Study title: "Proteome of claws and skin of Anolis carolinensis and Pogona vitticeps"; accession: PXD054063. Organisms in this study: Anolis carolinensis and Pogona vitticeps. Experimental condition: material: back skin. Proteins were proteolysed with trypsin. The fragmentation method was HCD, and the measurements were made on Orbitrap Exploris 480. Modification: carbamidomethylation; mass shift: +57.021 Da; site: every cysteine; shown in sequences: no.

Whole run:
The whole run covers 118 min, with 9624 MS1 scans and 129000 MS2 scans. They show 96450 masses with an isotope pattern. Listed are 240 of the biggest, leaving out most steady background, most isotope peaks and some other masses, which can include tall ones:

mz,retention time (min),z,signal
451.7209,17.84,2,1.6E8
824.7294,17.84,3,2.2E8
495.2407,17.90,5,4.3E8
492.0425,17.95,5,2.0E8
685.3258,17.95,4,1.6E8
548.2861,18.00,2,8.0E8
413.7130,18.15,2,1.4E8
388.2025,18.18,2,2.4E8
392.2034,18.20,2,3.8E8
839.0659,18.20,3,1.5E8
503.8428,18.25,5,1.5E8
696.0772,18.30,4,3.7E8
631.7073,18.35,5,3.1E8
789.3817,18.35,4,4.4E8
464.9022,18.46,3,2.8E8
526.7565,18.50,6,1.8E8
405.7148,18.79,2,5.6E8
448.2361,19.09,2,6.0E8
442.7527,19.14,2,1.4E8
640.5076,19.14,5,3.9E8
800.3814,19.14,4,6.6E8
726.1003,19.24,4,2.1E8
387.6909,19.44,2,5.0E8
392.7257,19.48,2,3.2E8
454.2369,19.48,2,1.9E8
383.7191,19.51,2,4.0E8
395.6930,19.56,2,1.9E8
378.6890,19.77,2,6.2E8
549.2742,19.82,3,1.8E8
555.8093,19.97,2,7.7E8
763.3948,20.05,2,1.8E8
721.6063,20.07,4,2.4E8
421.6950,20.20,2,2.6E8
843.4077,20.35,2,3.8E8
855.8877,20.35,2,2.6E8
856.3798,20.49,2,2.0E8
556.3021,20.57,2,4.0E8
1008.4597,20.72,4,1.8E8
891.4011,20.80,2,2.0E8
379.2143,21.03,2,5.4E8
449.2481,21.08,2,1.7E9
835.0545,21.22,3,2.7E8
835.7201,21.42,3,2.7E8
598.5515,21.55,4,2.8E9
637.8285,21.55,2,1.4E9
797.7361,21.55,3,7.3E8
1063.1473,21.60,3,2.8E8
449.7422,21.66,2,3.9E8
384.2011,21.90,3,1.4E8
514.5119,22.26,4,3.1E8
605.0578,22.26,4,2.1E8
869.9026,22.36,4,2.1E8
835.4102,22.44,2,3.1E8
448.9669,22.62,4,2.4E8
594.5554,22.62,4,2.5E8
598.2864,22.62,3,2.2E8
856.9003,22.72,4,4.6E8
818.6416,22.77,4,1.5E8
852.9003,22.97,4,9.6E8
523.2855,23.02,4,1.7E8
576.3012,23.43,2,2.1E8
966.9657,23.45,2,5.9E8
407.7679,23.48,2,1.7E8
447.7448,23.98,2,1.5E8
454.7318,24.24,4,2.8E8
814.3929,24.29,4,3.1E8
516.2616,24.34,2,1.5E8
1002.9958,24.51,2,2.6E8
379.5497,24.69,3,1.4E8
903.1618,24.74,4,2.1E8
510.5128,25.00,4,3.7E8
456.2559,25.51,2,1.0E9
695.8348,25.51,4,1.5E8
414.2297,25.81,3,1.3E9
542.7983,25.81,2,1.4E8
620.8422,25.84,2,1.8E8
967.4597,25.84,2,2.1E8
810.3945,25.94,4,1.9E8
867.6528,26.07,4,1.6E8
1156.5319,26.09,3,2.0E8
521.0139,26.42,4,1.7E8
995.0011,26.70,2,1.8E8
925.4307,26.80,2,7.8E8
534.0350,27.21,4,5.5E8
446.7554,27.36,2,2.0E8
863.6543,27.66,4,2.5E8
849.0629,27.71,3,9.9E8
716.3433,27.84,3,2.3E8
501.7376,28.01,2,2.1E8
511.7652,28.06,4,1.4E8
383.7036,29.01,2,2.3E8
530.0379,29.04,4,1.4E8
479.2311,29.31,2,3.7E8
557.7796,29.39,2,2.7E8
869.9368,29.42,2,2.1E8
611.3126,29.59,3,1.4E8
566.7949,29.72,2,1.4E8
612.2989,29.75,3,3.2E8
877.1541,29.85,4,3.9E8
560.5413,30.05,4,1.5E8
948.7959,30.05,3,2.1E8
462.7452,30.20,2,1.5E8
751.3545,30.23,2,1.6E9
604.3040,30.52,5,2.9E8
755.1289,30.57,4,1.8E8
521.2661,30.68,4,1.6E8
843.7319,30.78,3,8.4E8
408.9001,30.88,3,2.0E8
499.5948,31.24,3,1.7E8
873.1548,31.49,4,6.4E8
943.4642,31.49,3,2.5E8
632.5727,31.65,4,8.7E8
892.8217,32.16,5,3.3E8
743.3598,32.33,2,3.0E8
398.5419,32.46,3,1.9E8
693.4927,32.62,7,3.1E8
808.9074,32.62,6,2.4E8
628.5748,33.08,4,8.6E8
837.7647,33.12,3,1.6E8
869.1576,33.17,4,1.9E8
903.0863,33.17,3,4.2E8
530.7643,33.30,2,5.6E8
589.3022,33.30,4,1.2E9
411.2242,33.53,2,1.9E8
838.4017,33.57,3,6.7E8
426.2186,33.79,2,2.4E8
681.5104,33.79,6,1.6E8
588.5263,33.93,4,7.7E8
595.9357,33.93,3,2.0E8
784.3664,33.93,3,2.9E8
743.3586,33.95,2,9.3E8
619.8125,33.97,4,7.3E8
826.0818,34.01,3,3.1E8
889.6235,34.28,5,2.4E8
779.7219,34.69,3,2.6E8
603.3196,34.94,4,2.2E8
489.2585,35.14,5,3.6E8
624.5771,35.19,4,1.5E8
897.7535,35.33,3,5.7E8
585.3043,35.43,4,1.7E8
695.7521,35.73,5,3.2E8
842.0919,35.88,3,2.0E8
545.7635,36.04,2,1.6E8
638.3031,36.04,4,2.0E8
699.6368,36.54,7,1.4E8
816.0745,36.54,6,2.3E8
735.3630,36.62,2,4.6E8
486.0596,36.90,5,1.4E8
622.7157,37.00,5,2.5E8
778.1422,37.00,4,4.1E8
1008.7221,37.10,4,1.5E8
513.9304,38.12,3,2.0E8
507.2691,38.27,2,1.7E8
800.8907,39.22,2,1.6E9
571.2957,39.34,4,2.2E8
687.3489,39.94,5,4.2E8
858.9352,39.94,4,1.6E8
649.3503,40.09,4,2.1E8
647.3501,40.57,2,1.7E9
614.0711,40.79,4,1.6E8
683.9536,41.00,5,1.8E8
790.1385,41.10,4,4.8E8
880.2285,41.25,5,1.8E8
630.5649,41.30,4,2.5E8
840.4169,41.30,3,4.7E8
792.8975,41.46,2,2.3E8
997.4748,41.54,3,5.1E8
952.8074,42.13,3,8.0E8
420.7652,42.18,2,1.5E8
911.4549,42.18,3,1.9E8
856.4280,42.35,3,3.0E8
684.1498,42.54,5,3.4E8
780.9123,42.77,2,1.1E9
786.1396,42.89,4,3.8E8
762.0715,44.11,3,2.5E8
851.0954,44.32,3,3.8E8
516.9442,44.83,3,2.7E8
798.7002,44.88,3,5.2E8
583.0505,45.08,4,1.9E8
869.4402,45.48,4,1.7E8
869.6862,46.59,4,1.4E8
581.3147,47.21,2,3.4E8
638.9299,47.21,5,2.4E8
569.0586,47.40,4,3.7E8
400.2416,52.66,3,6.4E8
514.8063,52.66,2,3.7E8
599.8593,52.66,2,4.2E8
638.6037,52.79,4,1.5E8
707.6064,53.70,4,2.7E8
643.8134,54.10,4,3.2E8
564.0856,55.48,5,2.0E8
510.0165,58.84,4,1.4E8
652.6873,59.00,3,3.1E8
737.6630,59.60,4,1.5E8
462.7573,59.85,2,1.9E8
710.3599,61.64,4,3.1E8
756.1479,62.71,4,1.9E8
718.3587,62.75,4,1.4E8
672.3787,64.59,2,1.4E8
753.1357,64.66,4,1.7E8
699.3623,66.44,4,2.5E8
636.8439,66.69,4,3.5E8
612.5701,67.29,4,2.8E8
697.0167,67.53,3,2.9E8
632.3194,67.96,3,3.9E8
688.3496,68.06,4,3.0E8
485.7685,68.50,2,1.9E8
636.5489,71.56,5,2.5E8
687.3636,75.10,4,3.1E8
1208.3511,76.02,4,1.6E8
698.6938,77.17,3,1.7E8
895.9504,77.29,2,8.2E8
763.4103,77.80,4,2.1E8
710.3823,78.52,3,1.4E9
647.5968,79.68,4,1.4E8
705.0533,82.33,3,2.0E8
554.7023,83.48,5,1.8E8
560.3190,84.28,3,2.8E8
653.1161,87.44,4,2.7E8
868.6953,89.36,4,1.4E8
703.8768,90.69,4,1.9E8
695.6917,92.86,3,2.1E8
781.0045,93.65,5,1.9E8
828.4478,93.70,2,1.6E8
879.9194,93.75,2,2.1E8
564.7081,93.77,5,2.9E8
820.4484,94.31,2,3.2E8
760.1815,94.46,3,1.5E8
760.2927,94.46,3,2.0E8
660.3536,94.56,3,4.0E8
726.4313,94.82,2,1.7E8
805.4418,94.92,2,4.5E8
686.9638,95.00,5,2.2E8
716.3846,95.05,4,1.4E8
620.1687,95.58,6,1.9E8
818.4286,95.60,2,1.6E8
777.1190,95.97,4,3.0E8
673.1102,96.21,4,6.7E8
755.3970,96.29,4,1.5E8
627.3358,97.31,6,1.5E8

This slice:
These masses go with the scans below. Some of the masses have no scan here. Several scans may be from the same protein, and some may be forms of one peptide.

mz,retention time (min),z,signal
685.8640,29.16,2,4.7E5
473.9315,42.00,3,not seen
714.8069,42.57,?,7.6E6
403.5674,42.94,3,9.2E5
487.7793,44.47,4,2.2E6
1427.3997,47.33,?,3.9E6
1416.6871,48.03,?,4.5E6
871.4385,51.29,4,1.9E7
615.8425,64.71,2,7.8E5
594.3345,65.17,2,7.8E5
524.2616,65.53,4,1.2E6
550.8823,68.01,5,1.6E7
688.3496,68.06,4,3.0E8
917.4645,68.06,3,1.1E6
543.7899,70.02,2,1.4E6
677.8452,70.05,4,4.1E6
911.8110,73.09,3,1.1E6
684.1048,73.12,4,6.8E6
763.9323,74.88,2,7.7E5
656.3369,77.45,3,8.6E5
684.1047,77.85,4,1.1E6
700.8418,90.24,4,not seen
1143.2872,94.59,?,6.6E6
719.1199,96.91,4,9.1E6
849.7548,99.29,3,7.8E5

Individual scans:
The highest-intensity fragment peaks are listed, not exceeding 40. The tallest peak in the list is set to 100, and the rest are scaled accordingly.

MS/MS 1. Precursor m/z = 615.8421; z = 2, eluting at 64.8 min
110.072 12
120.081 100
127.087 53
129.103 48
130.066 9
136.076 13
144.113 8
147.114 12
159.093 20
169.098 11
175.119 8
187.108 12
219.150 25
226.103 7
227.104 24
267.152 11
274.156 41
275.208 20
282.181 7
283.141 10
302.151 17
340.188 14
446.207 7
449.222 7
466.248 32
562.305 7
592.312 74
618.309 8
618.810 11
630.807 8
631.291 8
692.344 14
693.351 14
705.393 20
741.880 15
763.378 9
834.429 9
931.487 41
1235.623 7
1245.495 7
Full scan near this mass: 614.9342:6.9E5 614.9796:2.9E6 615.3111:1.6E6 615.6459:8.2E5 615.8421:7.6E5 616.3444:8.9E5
Call: VSLPEIPGQYK
Confidence: 0.98
Source protein: Alpha-2-macroglobulin-like protein 1 isoform X1 (LOC110077995, A0ABM5FQT5)
Labelled peaks: 129.103: y(1)-H2O, 136.076: imm. Y, 147.114: y(1), 169.098: b(2)-H2O, 187.108: b(2), 282.181: b(3)-H2O, 283.141: internal PGQ, 340.188: internal LPE, 446.207: internal PGQY, 466.248: y(8) 2+, 592.312: y(5), 705.393: y(6), 834.429: y(7), 931.487: y(8)

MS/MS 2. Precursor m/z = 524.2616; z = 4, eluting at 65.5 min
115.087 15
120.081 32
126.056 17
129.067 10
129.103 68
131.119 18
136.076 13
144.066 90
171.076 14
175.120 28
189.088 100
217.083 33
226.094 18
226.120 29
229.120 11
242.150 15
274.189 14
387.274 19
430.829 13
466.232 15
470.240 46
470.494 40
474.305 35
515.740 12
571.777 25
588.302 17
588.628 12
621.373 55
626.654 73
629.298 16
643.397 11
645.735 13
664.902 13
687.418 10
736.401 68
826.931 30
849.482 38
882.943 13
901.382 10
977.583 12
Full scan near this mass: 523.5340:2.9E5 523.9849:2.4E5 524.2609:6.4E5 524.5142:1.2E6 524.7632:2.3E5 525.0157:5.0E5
Call: DTPQDKADMDKLDFSLVR
Confidence: 0.99
Source protein: Bifunctional purine biosynthesis protein ATIC (ATIC, A0A6J0U455)
Labelled peaks: 120.081: imm. F, 175.120: y(1), 189.088: a(2), 217.083: b(2), 226.120: internal PQ, 229.120: internal LD, 274.189: y(2), 387.274: y(3), 470.240: y(16) 4+, 470.494: y(16) 4+ iso1, 474.305: y(4), 621.373: y(5), 626.654: y(16) 3+, 736.401: y(6), 826.931: y(14) 2+, 849.482: y(7), 977.583: y(8)

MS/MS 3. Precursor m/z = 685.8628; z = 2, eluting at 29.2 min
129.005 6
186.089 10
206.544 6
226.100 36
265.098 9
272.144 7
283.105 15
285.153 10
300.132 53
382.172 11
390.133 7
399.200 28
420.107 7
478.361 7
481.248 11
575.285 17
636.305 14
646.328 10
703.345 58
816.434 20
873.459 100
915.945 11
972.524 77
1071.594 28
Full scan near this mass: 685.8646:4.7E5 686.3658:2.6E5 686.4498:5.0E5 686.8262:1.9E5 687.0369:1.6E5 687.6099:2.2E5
Call: NGQVVGIGAGQQSR
Confidence: 0.99
Source protein: Bifunctional purine biosynthesis protein ATIC (ATIC, A0A6J0U455)
Labelled peaks: 186.089: internal GQ, 283.105: b(3)-NH3, 300.132: b(3), 382.172: b(4)-NH3, 399.200: b(4), 481.248: b(5)-NH3, 575.285: y(5), 646.328: y(6), 703.345: y(7), 816.434: y(8), 873.459: y(9), 972.524: y(10), 1071.594: y(11)

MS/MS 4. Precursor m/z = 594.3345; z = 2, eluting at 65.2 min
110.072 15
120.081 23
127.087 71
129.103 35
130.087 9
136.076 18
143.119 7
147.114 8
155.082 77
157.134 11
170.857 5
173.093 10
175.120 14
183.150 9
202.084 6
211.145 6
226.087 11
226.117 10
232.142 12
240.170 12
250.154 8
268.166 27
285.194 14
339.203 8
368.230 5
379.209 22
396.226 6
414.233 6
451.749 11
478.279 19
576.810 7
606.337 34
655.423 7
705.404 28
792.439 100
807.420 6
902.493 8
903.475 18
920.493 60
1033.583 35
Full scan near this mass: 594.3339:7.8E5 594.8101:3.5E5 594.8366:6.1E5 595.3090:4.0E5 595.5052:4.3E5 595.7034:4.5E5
Call: GPLQSVQVFGR
Confidence: 0.99
Source protein: Small ribosomal subunit protein uS9 (RPS16, A0A6J0UGB6)
Labelled peaks: 120.081: imm. F, 127.087: a(2), 155.082: b(2), 175.120: y(1), 183.150: internal PL-CO, 211.145: internal PL, 232.142: y(2), 240.170: a(3), 250.154: b(3)-H2O, 268.166: b(3), 339.203: internal PLQ, 368.230: a(4), 379.209: y(3), 396.226: b(4), 414.233: internal SVQV, 451.749: y(8)-H2O 2+, 478.279: y(4), 606.337: y(5), 705.404: y(6), 792.439: y(7), 902.493: y(8)-H2O, 903.475: y(8)-NH3, 920.493: y(8), 1033.583: y(9)

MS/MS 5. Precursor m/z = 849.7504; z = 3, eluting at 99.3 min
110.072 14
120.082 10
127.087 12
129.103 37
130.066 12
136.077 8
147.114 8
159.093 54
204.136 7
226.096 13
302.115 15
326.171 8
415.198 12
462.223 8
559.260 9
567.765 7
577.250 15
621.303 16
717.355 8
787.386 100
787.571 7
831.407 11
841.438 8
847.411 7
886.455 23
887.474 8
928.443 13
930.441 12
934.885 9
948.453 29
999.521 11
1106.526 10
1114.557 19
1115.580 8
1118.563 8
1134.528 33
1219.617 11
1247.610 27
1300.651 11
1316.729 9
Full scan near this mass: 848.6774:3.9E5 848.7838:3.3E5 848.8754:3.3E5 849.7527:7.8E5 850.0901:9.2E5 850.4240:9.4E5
Call: TRSEFPETWIWDLVPIDEEGK
Confidence: 0.90
Source protein: Alpha-2-macroglobulin-like protein 1 isoform X1 (LOC110077995, A0ABM5FQT5)
Labelled peaks: 120.082: imm. F, 129.103: y(1)-H2O, 147.114: y(1), 159.093: imm. W, 204.136: y(2), 302.115: internal WD, 326.171: internal PID, 415.198: b(7)-H2O 2+, 462.223: y(4), 559.260: b(9)-NH3 2+, 567.765: b(9) 2+, 577.250: y(5), 621.303: b(5), 717.355: b(11) 2+, 787.386: y(7), 831.407: b(13) 2+, 847.411: b(7), 886.455: y(8), 930.441: b(8)-H2O, 948.453: b(8), 1106.526: a(9), 1114.557: y(10), 1134.528: b(9), 1219.617: a(10), 1247.610: b(10), 1300.651: y(11)

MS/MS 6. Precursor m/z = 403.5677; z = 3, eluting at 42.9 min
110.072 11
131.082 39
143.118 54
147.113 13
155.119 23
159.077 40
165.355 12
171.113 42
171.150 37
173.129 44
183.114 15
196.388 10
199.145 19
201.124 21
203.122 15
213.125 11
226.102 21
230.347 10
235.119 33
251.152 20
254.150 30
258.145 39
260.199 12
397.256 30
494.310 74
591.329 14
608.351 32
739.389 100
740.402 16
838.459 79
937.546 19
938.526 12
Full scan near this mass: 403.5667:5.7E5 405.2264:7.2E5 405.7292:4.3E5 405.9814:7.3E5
Call: LSAVVMNPHIK
Confidence: 0.99
Source protein: Oligomycin sensitivity conferral protein (ATP5PO, A0ABM5FXS5)
Labelled peaks: 110.072: imm. H, 131.082: internal SA-CO, 143.118: internal AV-CO, 147.113: y(1), 159.077: internal SA, 171.113: internal AV, 171.150: internal VV-CO, 173.129: a(2), 183.114: b(2)-H2O, 199.145: internal VV, 201.124: b(2), 235.119: internal PH, 251.152: internal HI, 254.150: b(3)-H2O, 258.145: internal SAV, 260.199: y(2), 397.256: y(3), 494.310: y(4), 591.329: y(5)-NH3, 608.351: y(5), 739.389: y(6), 838.459: y(7)

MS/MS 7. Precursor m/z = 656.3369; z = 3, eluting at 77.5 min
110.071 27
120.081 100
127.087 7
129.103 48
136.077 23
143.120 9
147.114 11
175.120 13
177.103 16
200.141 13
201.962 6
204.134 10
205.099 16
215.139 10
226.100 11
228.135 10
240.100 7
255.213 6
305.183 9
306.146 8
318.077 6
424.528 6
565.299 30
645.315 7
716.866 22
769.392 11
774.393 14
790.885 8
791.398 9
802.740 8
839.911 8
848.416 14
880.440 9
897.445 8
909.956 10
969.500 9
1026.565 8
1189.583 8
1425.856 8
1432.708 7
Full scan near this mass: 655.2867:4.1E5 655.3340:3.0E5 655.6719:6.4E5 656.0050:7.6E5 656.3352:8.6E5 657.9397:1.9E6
Call: FGTLN[Deamidated]PFYKQGFPYTGK picked at isotope +1
Confidence: 0.85
Source protein: Alpha-2-macroglobulin-like protein 1 isoform X1 (LOC110077995, A0ABM5FQT5)
Labelled peaks: 120.081: imm. F, 129.103: y(1)-H2O, 136.077: imm. Y, 147.114: y(1), 177.103: a(2), 204.134: y(2), 205.099: b(2), 215.139: internal TL, 305.183: y(3), 306.146: b(3), 565.299: y(5), 716.866: y(12) 2+, 769.392: y(7), 774.393: y(13) 2+, 897.445: y(8), 909.956: y(16) 2+, 1432.708: y(12)

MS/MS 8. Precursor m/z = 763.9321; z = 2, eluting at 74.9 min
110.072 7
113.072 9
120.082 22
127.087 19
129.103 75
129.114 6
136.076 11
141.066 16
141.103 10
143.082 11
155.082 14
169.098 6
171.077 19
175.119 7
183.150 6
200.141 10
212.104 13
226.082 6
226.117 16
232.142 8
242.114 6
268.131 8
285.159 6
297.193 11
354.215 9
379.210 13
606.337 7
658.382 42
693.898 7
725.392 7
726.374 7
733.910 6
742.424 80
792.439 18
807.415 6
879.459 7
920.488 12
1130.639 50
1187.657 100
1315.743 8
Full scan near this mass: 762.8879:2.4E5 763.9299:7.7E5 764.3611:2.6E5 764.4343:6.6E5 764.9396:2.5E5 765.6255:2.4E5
Compared with scan 4, this peptide measures about 339.20 Da heavier. The peaks in common include scan 4's y(1), y(2), y(3), y(5) and y(7).
Call: [Carbamyl]-PAKGPLQSVQVFGR
Confidence: 0.80
Source protein: Small ribosomal subunit protein uS9 (RPS16, A0A6J0UGB6), if the peptide is right
Labelled peaks: 113.072: a(1), 120.082: imm. F, 127.087: internal GP-CO, 129.114: imm. R, 141.066: b(1), 155.082: internal GP, 175.119: y(1), 200.141: internal AK, 212.104: b(2), 232.142: y(2), 354.215: internal AKGP, 379.210: y(3), 606.337: y(5), 658.382: y(12) 2+, 693.898: y(13) 2+, 792.439: y(7), 1130.639: y(10), 1187.657: y(11), 1315.743: y(12)

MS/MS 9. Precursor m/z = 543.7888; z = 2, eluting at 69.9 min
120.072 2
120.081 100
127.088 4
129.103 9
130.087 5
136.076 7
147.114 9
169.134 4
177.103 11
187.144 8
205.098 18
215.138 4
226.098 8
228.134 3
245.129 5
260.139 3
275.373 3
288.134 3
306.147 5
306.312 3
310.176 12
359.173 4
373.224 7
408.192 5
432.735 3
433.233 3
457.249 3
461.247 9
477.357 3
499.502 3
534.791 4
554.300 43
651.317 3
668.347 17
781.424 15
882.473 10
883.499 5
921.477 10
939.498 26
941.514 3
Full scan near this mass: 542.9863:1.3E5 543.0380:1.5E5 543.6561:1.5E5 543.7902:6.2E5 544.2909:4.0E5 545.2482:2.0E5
Call: FGTLNPFYK
Confidence: 0.99
Source protein: Alpha-2-macroglobulin-like protein 1 isoform X1 (LOC110077995, A0ABM5FQT5)
Labelled peaks: 120.081: imm. F, 129.103: y(1)-H2O, 130.087: y(1)-NH3, 136.076: imm. Y, 147.114: y(1), 177.103: a(2), 187.144: internal TL-CO, 205.098: b(2), 215.138: internal TL, 228.134: internal LN, 245.129: internal PF, 288.134: b(3)-H2O, 306.147: b(3), 310.176: y(2), 359.173: internal NPF, 408.192: internal PFY, 432.735: y(7)-H2O 2+, 433.233: y(7)-NH3 2+, 457.249: y(3), 461.247: y(8)-H2O 2+, 554.300: y(4), 651.317: y(5)-NH3, 668.347: y(5), 781.424: y(6), 882.473: y(7), 921.477: y(8)-H2O, 939.498: y(8)

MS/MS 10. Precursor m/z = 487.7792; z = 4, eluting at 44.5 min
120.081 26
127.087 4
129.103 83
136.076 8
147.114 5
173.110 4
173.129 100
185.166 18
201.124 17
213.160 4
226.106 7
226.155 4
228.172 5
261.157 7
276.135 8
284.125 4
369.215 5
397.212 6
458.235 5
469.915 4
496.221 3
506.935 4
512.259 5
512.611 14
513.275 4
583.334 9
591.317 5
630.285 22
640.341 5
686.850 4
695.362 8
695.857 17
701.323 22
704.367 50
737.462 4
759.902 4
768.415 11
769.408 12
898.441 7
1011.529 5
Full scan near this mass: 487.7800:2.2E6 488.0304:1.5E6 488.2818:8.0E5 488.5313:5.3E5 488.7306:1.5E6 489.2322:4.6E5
Call: SLLVKPEGILEEKNHNK
Confidence: 0.99
Source protein: Alpha-2-macroglobulin-like protein 1 isoform X1 (LOC110077995, A0ABM5FQT5)
Labelled peaks: 129.103: y(1)-H2O, 147.114: y(1), 173.129: a(2), 185.166: internal LV-CO, 201.124: b(2), 213.160: internal LV, 226.155: internal KP, 228.172: internal VK, 261.157: y(2), 284.125: internal PEG, 397.212: internal PEGI, 469.915: y(12) 3+, 512.259: y(4), 512.611: y(13) 3+, 583.334: y(15) 3+, 591.317: y(10) 2+, 695.362: y(12)-H2O 2+, 695.857: y(12)-NH3 2+, 704.367: y(12) 2+, 759.902: y(13)-NH3 2+, 768.415: y(13) 2+, 769.408: y(6), 898.441: y(7), 1011.529: y(8)

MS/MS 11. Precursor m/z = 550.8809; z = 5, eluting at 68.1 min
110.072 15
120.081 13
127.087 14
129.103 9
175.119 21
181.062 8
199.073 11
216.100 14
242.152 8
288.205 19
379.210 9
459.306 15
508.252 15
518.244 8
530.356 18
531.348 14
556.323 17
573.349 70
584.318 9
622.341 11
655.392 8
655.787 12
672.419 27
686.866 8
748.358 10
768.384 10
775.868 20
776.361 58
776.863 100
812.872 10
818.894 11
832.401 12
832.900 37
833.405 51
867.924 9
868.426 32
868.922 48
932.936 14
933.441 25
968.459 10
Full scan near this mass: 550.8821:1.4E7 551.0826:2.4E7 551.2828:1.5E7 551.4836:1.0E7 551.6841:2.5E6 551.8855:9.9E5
Call: IQHELEEAEERADIAESQVNK[Carbamyl]LR
Confidence: 0.90
Source protein: Myosin-4-like (LOC110075058, A0ABM5FMB9)
Labelled peaks: 110.072: imm. H, 175.119: y(1), 242.152: b(2), 288.205: y(2), 379.210: b(3), 459.306: y(3), 508.252: b(4), 556.323: y(4)-NH3, 573.349: y(4), 655.392: y(5)-NH3, 672.419: y(5), 775.868: b(13) 2+, 832.401: b(14) 2+, 867.924: b(15) 2+, 933.441: b(8)-NH3

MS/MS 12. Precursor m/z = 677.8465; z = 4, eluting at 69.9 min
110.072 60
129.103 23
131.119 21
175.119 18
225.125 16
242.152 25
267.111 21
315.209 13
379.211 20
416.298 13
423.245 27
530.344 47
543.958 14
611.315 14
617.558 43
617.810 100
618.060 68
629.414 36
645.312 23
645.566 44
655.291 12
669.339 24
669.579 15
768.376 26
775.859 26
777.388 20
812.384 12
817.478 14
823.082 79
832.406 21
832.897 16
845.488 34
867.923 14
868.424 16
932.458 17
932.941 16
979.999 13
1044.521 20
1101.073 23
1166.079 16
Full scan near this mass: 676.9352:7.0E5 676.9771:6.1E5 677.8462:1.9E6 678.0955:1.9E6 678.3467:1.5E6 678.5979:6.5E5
Against scan 11, this peptide measures about 42.01 Da lighter. Shared peaks include that scan's b(2), b(3), b(13) 2+, b(14) 2+, b(15) 2+ and y(1).
Call: IQHELEEAEERADIAESQ[Deamidated]VNKLR
Confidence: 0.95
Source protein: Myosin-4-like (LOC110075058, A0ABM5FMB9)
Labelled peaks: 110.072: imm. H, 175.119: y(1), 225.125: b(2)-NH3, 242.152: b(2), 267.111: internal HE, 315.209: y(5) 2+, 379.211: b(3), 416.298: y(3), 423.245: y(7) 2+, 530.344: y(4), 543.958: y(14) 3+, 617.558: y(21) 4+, 617.810: y(21) 4+ iso1, 618.060: y(21) 4+ iso2, 629.414: y(5), 775.859: b(13) 2+, 777.388: y(20) 3+, 823.082: y(21) 3+, 832.406: b(14) 2+, 845.488: y(7), 867.923: b(15) 2+, 868.424: b(15) 2+ iso1, 932.458: b(16) 2+, 979.999: y(17) 2+, 1044.521: y(18) 2+, 1101.073: y(19) 2+

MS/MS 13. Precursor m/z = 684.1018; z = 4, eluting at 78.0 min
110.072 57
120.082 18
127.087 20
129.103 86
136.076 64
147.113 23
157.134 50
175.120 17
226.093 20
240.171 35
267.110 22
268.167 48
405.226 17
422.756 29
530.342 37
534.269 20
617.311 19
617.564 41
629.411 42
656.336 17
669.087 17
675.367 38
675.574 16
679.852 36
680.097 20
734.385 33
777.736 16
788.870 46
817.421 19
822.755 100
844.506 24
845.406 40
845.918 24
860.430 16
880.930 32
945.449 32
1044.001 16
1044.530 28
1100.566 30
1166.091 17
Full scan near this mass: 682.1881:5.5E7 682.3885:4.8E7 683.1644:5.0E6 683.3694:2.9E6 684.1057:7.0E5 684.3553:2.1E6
Relative to scan 12, this peptide measures about 25.02 Da heavier. Shared peaks include scan 12's y(1), y(4) and y(5).
Call: [Delta:H(2)C(2)]-IQHELEEAEERADIAESQVNKLR
Confidence: 0.85
Source protein: Myosin-4-like (LOC110075058, A0ABM5FMB9)
Labelled peaks: 110.072: imm. H, 175.120: y(1), 240.171: a(2), 267.110: internal HE, 268.167: b(2), 405.226: b(3), 422.756: y(7) 2+, 530.342: y(4), 534.269: b(4), 617.311: y(21) 4+, 617.564: y(21) 4+ iso1, 629.411: y(5), 679.852: precursor-NH3 4+, 680.097: precursor-NH3 4+ iso1, 788.870: b(13) 2+, 822.755: y(21) 3+, 844.506: y(7), 845.406: b(14) 2+, 880.930: b(15) 2+, 945.449: b(16) 2+, 1100.566: y(19) 2+

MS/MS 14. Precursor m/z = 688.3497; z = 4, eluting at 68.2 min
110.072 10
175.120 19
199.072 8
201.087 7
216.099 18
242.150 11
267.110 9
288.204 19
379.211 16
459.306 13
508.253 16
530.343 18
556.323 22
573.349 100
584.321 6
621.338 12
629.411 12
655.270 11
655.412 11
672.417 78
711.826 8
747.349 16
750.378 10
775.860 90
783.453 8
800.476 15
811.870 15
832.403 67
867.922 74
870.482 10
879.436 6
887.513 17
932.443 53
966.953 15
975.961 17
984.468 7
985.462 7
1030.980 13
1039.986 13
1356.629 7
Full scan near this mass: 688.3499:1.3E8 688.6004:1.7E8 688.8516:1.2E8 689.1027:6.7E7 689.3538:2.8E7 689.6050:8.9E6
Same neutral mass as scan 11, in a different charge state and at about the same time. The peaks in common include scan 11's b(13) 2+, b(14) 2+, b(15) 2+, y(1), y(2), y(3), y(4) and y(5).
Call: IQHELEEAEERADIAESQVNK[Carbamyl]LR
Confidence: 0.90
Source protein: Myosin-4-like (LOC110075058, A0ABM5FMB9)
Labelled peaks: 110.072: imm. H, 175.120: y(1), 201.087: internal EA, 216.099: internal SQ, 242.150: b(2), 267.110: internal HE, 288.204: y(2), 379.211: b(3), 459.306: y(3), 508.253: b(4), 556.323: y(4)-NH3, 573.349: y(4), 621.338: b(5), 672.417: y(5), 750.378: b(6), 775.860: b(13) 2+, 783.453: y(6)-NH3, 800.476: y(6), 832.403: b(14) 2+, 867.922: b(15) 2+, 870.482: y(7)-NH3, 887.513: y(7), 932.443: b(16) 2+, 966.953: b(17)-H2O 2+, 975.961: b(17) 2+, 1030.980: b(18)-H2O 2+, 1039.986: b(18) 2+

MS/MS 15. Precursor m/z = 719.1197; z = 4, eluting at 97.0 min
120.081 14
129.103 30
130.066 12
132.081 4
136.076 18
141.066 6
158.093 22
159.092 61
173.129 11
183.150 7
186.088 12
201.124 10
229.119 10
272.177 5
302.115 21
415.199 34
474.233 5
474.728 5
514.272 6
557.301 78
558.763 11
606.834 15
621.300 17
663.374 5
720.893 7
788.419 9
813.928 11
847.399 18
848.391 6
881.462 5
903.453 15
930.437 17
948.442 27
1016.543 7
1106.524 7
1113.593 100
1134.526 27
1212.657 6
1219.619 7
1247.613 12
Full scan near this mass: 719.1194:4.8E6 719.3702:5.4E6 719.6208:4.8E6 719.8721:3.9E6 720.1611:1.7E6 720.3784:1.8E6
Against scan 5, the neutral mass is about 326.22 Da heavier. The peaks in common include that scan's b(5), b(7), b(8), b(9) and b(10). Shifted by that mass: that scan's y(5) to 903.453 (y(8) here), y(7) to 1113.593 (y(10) here), y(8) to 1212.657 (y(11) here).
Call: TRSEFPETWIWDLVPIDEEGKAVR
Confidence: 0.99
Source protein: Alpha-2-macroglobulin-like protein 1 isoform X1 (LOC110077995, A0ABM5FQT5)
Labelled peaks: 120.081: imm. F, 158.093: y(1)-NH3, 159.092: imm. W, 201.124: internal DL-CO, 229.119: internal DL, 302.115: internal WD, 415.199: b(7)-H2O 2+, 474.233: b(4), 474.728: b(8) 2+, 557.301: y(10) 2+, 558.763: b(9)-H2O 2+, 606.834: y(11) 2+, 621.300: b(5), 663.374: y(12) 2+, 720.893: y(13) 2+, 788.419: y(7), 813.928: y(14) 2+, 847.399: b(7), 903.453: y(8), 930.437: b(8)-H2O, 948.442: b(8), 1016.543: y(9), 1106.524: a(9), 1113.593: y(10), 1134.526: b(9), 1212.657: y(11), 1219.619: a(10), 1247.613: b(10)

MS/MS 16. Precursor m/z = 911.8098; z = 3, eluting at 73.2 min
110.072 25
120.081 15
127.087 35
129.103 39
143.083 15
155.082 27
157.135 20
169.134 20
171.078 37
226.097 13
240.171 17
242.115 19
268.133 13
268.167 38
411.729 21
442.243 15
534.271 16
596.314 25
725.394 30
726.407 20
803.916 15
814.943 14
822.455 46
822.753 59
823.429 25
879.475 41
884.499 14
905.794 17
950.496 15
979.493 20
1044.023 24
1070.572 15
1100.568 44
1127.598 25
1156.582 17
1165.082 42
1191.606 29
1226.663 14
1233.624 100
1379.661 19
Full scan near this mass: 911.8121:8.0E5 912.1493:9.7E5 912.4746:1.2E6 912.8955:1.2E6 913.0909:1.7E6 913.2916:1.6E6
Call: [Delta:H(2)C(2)]-IQHELEEAEERADIAESQVNKLR
Confidence: 0.30
Alternatives: NLRVTDETTDSFKVGWSAAPGNVLR 0.05
Source protein: Myosin-4-like (LOC110075058, A0ABM5FMB9), if the peptide is right
Labelled peaks for the leading candidate: 110.072: imm. H, 240.171: a(2), 268.167: b(2), 534.271: b(4), 814.943: y(14) 2+, 822.753: y(21) 3+, 879.475: y(15) 2+, 905.794: precursor-H2O 3+, 979.493: y(17) 2+, 1044.023: y(18) 2+, 1100.568: y(19) 2+, 1156.582: y(20)-NH3 2+, 1165.082: y(20) 2+, 1233.624: y(21) 2+

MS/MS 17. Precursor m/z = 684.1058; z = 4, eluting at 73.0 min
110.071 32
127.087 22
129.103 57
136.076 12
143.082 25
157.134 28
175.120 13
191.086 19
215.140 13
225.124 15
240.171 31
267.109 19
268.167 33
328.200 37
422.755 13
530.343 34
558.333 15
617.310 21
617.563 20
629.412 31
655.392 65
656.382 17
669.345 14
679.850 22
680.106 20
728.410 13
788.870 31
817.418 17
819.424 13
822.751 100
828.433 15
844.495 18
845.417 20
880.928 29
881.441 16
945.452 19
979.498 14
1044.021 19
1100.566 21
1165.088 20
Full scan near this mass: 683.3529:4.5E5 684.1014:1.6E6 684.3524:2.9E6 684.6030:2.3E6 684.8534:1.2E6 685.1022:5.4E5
Same precursor as scan 13, but 5 min earlier. Recurring here: that scan's y(1), y(4), y(5), y(7), y(7) 2+, y(19) 2+, y(21) 3+ and y(21) 4+.
Call: [Delta:H(2)C(2)]-IQHELEEAEERADIAESQVNKLR
Confidence: 0.65
Source protein: Myosin-4-like (LOC110075058, A0ABM5FMB9), if the peptide is right
Labelled peaks: 110.071: imm. H, 175.120: y(1), 240.171: a(2), 267.109: internal HE, 268.167: b(2), 422.755: y(7) 2+, 530.343: y(4), 617.310: y(21) 4+, 617.563: y(21) 4+ iso1, 629.412: y(5), 679.850: precursor-NH3 4+, 680.106: precursor-NH3 4+ iso1, 788.870: b(13) 2+, 822.751: y(21) 3+, 844.495: y(7), 845.417: b(14) 2+, 880.928: b(15) 2+, 945.452: b(16) 2+, 979.498: y(17) 2+, 1044.021: y(18) 2+, 1100.566: y(19) 2+, 1165.088: y(20) 2+

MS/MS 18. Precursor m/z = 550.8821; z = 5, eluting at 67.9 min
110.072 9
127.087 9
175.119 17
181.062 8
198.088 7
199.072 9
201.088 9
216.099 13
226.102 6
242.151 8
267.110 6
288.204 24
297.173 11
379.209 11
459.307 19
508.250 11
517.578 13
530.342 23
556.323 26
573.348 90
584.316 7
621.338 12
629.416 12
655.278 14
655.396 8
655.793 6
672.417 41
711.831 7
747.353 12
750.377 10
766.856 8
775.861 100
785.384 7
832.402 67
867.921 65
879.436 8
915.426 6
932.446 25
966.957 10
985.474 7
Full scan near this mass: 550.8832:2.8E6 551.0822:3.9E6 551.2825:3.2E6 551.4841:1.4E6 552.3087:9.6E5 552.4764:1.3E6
Same neutral mass as scan 14, in a different charge state and at about the same time. The peaks in common include scan 14's b(14) 2+, b(15) 2+, b(16) 2+, y(1), y(2), y(3), y(4) and y(5).
Call: IQHELEEAEERADIAESQVNK[Carbamyl]LR
Confidence: 0.90
Source protein: Myosin-4-like (LOC110075058, A0ABM5FMB9)
Labelled peaks: 110.072: imm. H, 175.119: y(1), 198.088: internal SQ-H2O, 201.088: internal EA, 216.099: internal SQ, 242.151: b(2), 267.110: internal HE, 288.204: y(2), 379.209: b(3), 459.307: y(3), 508.250: b(4), 517.578: b(13) 3+, 556.323: y(4)-NH3, 573.348: y(4), 621.338: b(5), 655.396: y(5)-NH3, 672.417: y(5), 750.377: b(6), 766.856: b(13)-H2O 2+, 775.861: b(13) 2+, 832.402: b(14) 2+, 867.921: b(15) 2+, 932.446: b(16) 2+, 966.957: b(17)-H2O 2+

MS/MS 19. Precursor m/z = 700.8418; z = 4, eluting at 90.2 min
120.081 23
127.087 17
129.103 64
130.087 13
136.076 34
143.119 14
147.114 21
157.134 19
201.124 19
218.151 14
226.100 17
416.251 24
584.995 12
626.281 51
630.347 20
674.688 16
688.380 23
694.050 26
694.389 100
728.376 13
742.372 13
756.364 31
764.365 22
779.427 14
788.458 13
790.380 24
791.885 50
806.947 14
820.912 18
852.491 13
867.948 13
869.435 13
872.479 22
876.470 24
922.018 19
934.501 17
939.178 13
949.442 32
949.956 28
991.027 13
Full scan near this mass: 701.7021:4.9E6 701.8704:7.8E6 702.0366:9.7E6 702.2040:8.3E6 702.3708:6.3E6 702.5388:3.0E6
Call: ARGADRMSSFGDFIALSDICDVPTAK
Confidence: 0.90
Source protein: Bifunctional purine biosynthesis protein ATIC (ATIC, A0A6J0U455)
Labelled peaks: 120.081: imm. F, 129.103: y(1)-H2O, 130.087: y(1)-NH3, 147.114: y(1), 201.124: y(2)-NH3, 218.151: y(2), 416.251: y(4), 626.281: b(12) 2+, 630.347: y(6), 756.364: b(14) 2+, 790.380: y(7), 791.885: b(15) 2+, 949.442: b(18) 2+

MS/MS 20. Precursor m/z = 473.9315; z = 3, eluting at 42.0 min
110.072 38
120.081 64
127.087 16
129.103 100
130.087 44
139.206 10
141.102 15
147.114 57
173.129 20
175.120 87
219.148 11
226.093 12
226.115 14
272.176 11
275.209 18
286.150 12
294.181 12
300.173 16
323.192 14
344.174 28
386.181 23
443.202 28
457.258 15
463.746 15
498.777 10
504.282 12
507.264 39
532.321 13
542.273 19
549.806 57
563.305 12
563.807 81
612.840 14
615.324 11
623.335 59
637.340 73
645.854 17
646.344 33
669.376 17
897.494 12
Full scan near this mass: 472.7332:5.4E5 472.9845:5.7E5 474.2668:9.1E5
Call: RNDGVIDRSLFK
Confidence: 0.95
Source protein: Bifunctional purine biosynthesis protein ATIC (ATIC, A0A6J0U455)
Labelled peaks: 120.081: imm. F, 129.103: y(1)-H2O, 130.087: y(1)-NH3, 147.114: y(1), 294.181: y(2), 386.181: b(3), 443.202: b(4), 463.746: b(8) 2+, 507.264: b(9) 2+, 542.273: b(5), 563.807: b(10) 2+, 623.335: y(11)-H2O 2+, 637.340: b(11) 2+

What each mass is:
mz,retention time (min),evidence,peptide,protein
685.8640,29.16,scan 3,NGQVVGIGAGQQSR,ATIC
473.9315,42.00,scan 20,RNDGVIDRSLFK,ATIC
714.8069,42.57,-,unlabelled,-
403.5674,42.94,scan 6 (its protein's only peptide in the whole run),LSAVVMNPHIK,ATP5PO (rests on one peptide)
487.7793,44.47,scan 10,SLLVKPEGILEEKNHNK,Alpha-2-macroglobulin-like protein 1 isoform X1 (A0ABM5FQT5)
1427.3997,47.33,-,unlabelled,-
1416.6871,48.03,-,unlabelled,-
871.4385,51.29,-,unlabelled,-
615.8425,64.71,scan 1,VSLPEIPGQYK,Alpha-2-macroglobulin-like protein 1 isoform X1 (A0ABM5FQT5)
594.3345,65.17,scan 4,GPLQSVQVFGR,RPS16
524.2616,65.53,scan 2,DTPQDKADMDKLDFSLVR,ATIC
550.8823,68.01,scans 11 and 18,IQHELEEAEERADIAESQVNK[Carbamyl]LR,Myosin-4-like (A0ABM5FMB9)
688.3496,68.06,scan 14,IQHELEEAEERADIAESQVNK[Carbamyl]LR,Myosin-4-like (A0ABM5FMB9)
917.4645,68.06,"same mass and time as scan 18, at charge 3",IQHELEEAEERADIAESQVNK[Carbamyl]LR,Myosin-4-like (A0ABM5FMB9)
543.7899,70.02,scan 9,FGTLNPFYK,Alpha-2-macroglobulin-like protein 1 isoform X1 (A0ABM5FQT5)
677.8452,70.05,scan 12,IQHELEEAEERADIAESQ[Deamidated]VNKLR,Myosin-4-like (A0ABM5FMB9)
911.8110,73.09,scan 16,[Delta:H(2)C(2)]-IQHELEEAEERADIAESQVNKLR (only a guess),"Myosin-4-like (A0ABM5FMB9), if the peptide is right"
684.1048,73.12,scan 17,[Delta:H(2)C(2)]-IQHELEEAEERADIAESQVNKLR (uncertain),"Myosin-4-like (A0ABM5FMB9), if the peptide is right"
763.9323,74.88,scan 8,[Carbamyl]-PAKGPLQSVQVFGR (uncertain),"RPS16, if the peptide is right"
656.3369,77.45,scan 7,FGTLN[Deamidated]PFYKQGFPYTGK picked at isotope +1,Alpha-2-macroglobulin-like protein 1 isoform X1 (A0ABM5FQT5)
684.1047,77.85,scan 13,[Delta:H(2)C(2)]-IQHELEEAEERADIAESQVNKLR,Myosin-4-like (A0ABM5FMB9)
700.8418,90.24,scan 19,ARGADRMSSFGDFIALSDICDVPTAK,ATIC
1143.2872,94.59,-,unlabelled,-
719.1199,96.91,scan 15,TRSEFPETWIWDLVPIDEEGKAVR,Alpha-2-macroglobulin-like protein 1 isoform X1 (A0ABM5FQT5)
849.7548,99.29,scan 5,TRSEFPETWIWDLVPIDEEGK,Alpha-2-macroglobulin-like protein 1 isoform X1 (A0ABM5FQT5)

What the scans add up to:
- Scans 1, 5, 7, 9, 10 and 15: 6 peptides of Alpha-2-macroglobulin-like protein 1 isoform X1 (LOC110077995, A0ABM5FQT5). These scans cover residues 358-374, 753-776, 924-940 and 1293-1303 of its 1460 residues.
- Scans 2, 3, 19 and 20: 4 peptides of Bifunctional purine biosynthesis protein ATIC (ATIC, A0A6J0U455). These scans cover residues 83-100, 309-334, 393-404 and 441-454 of its 595 residues.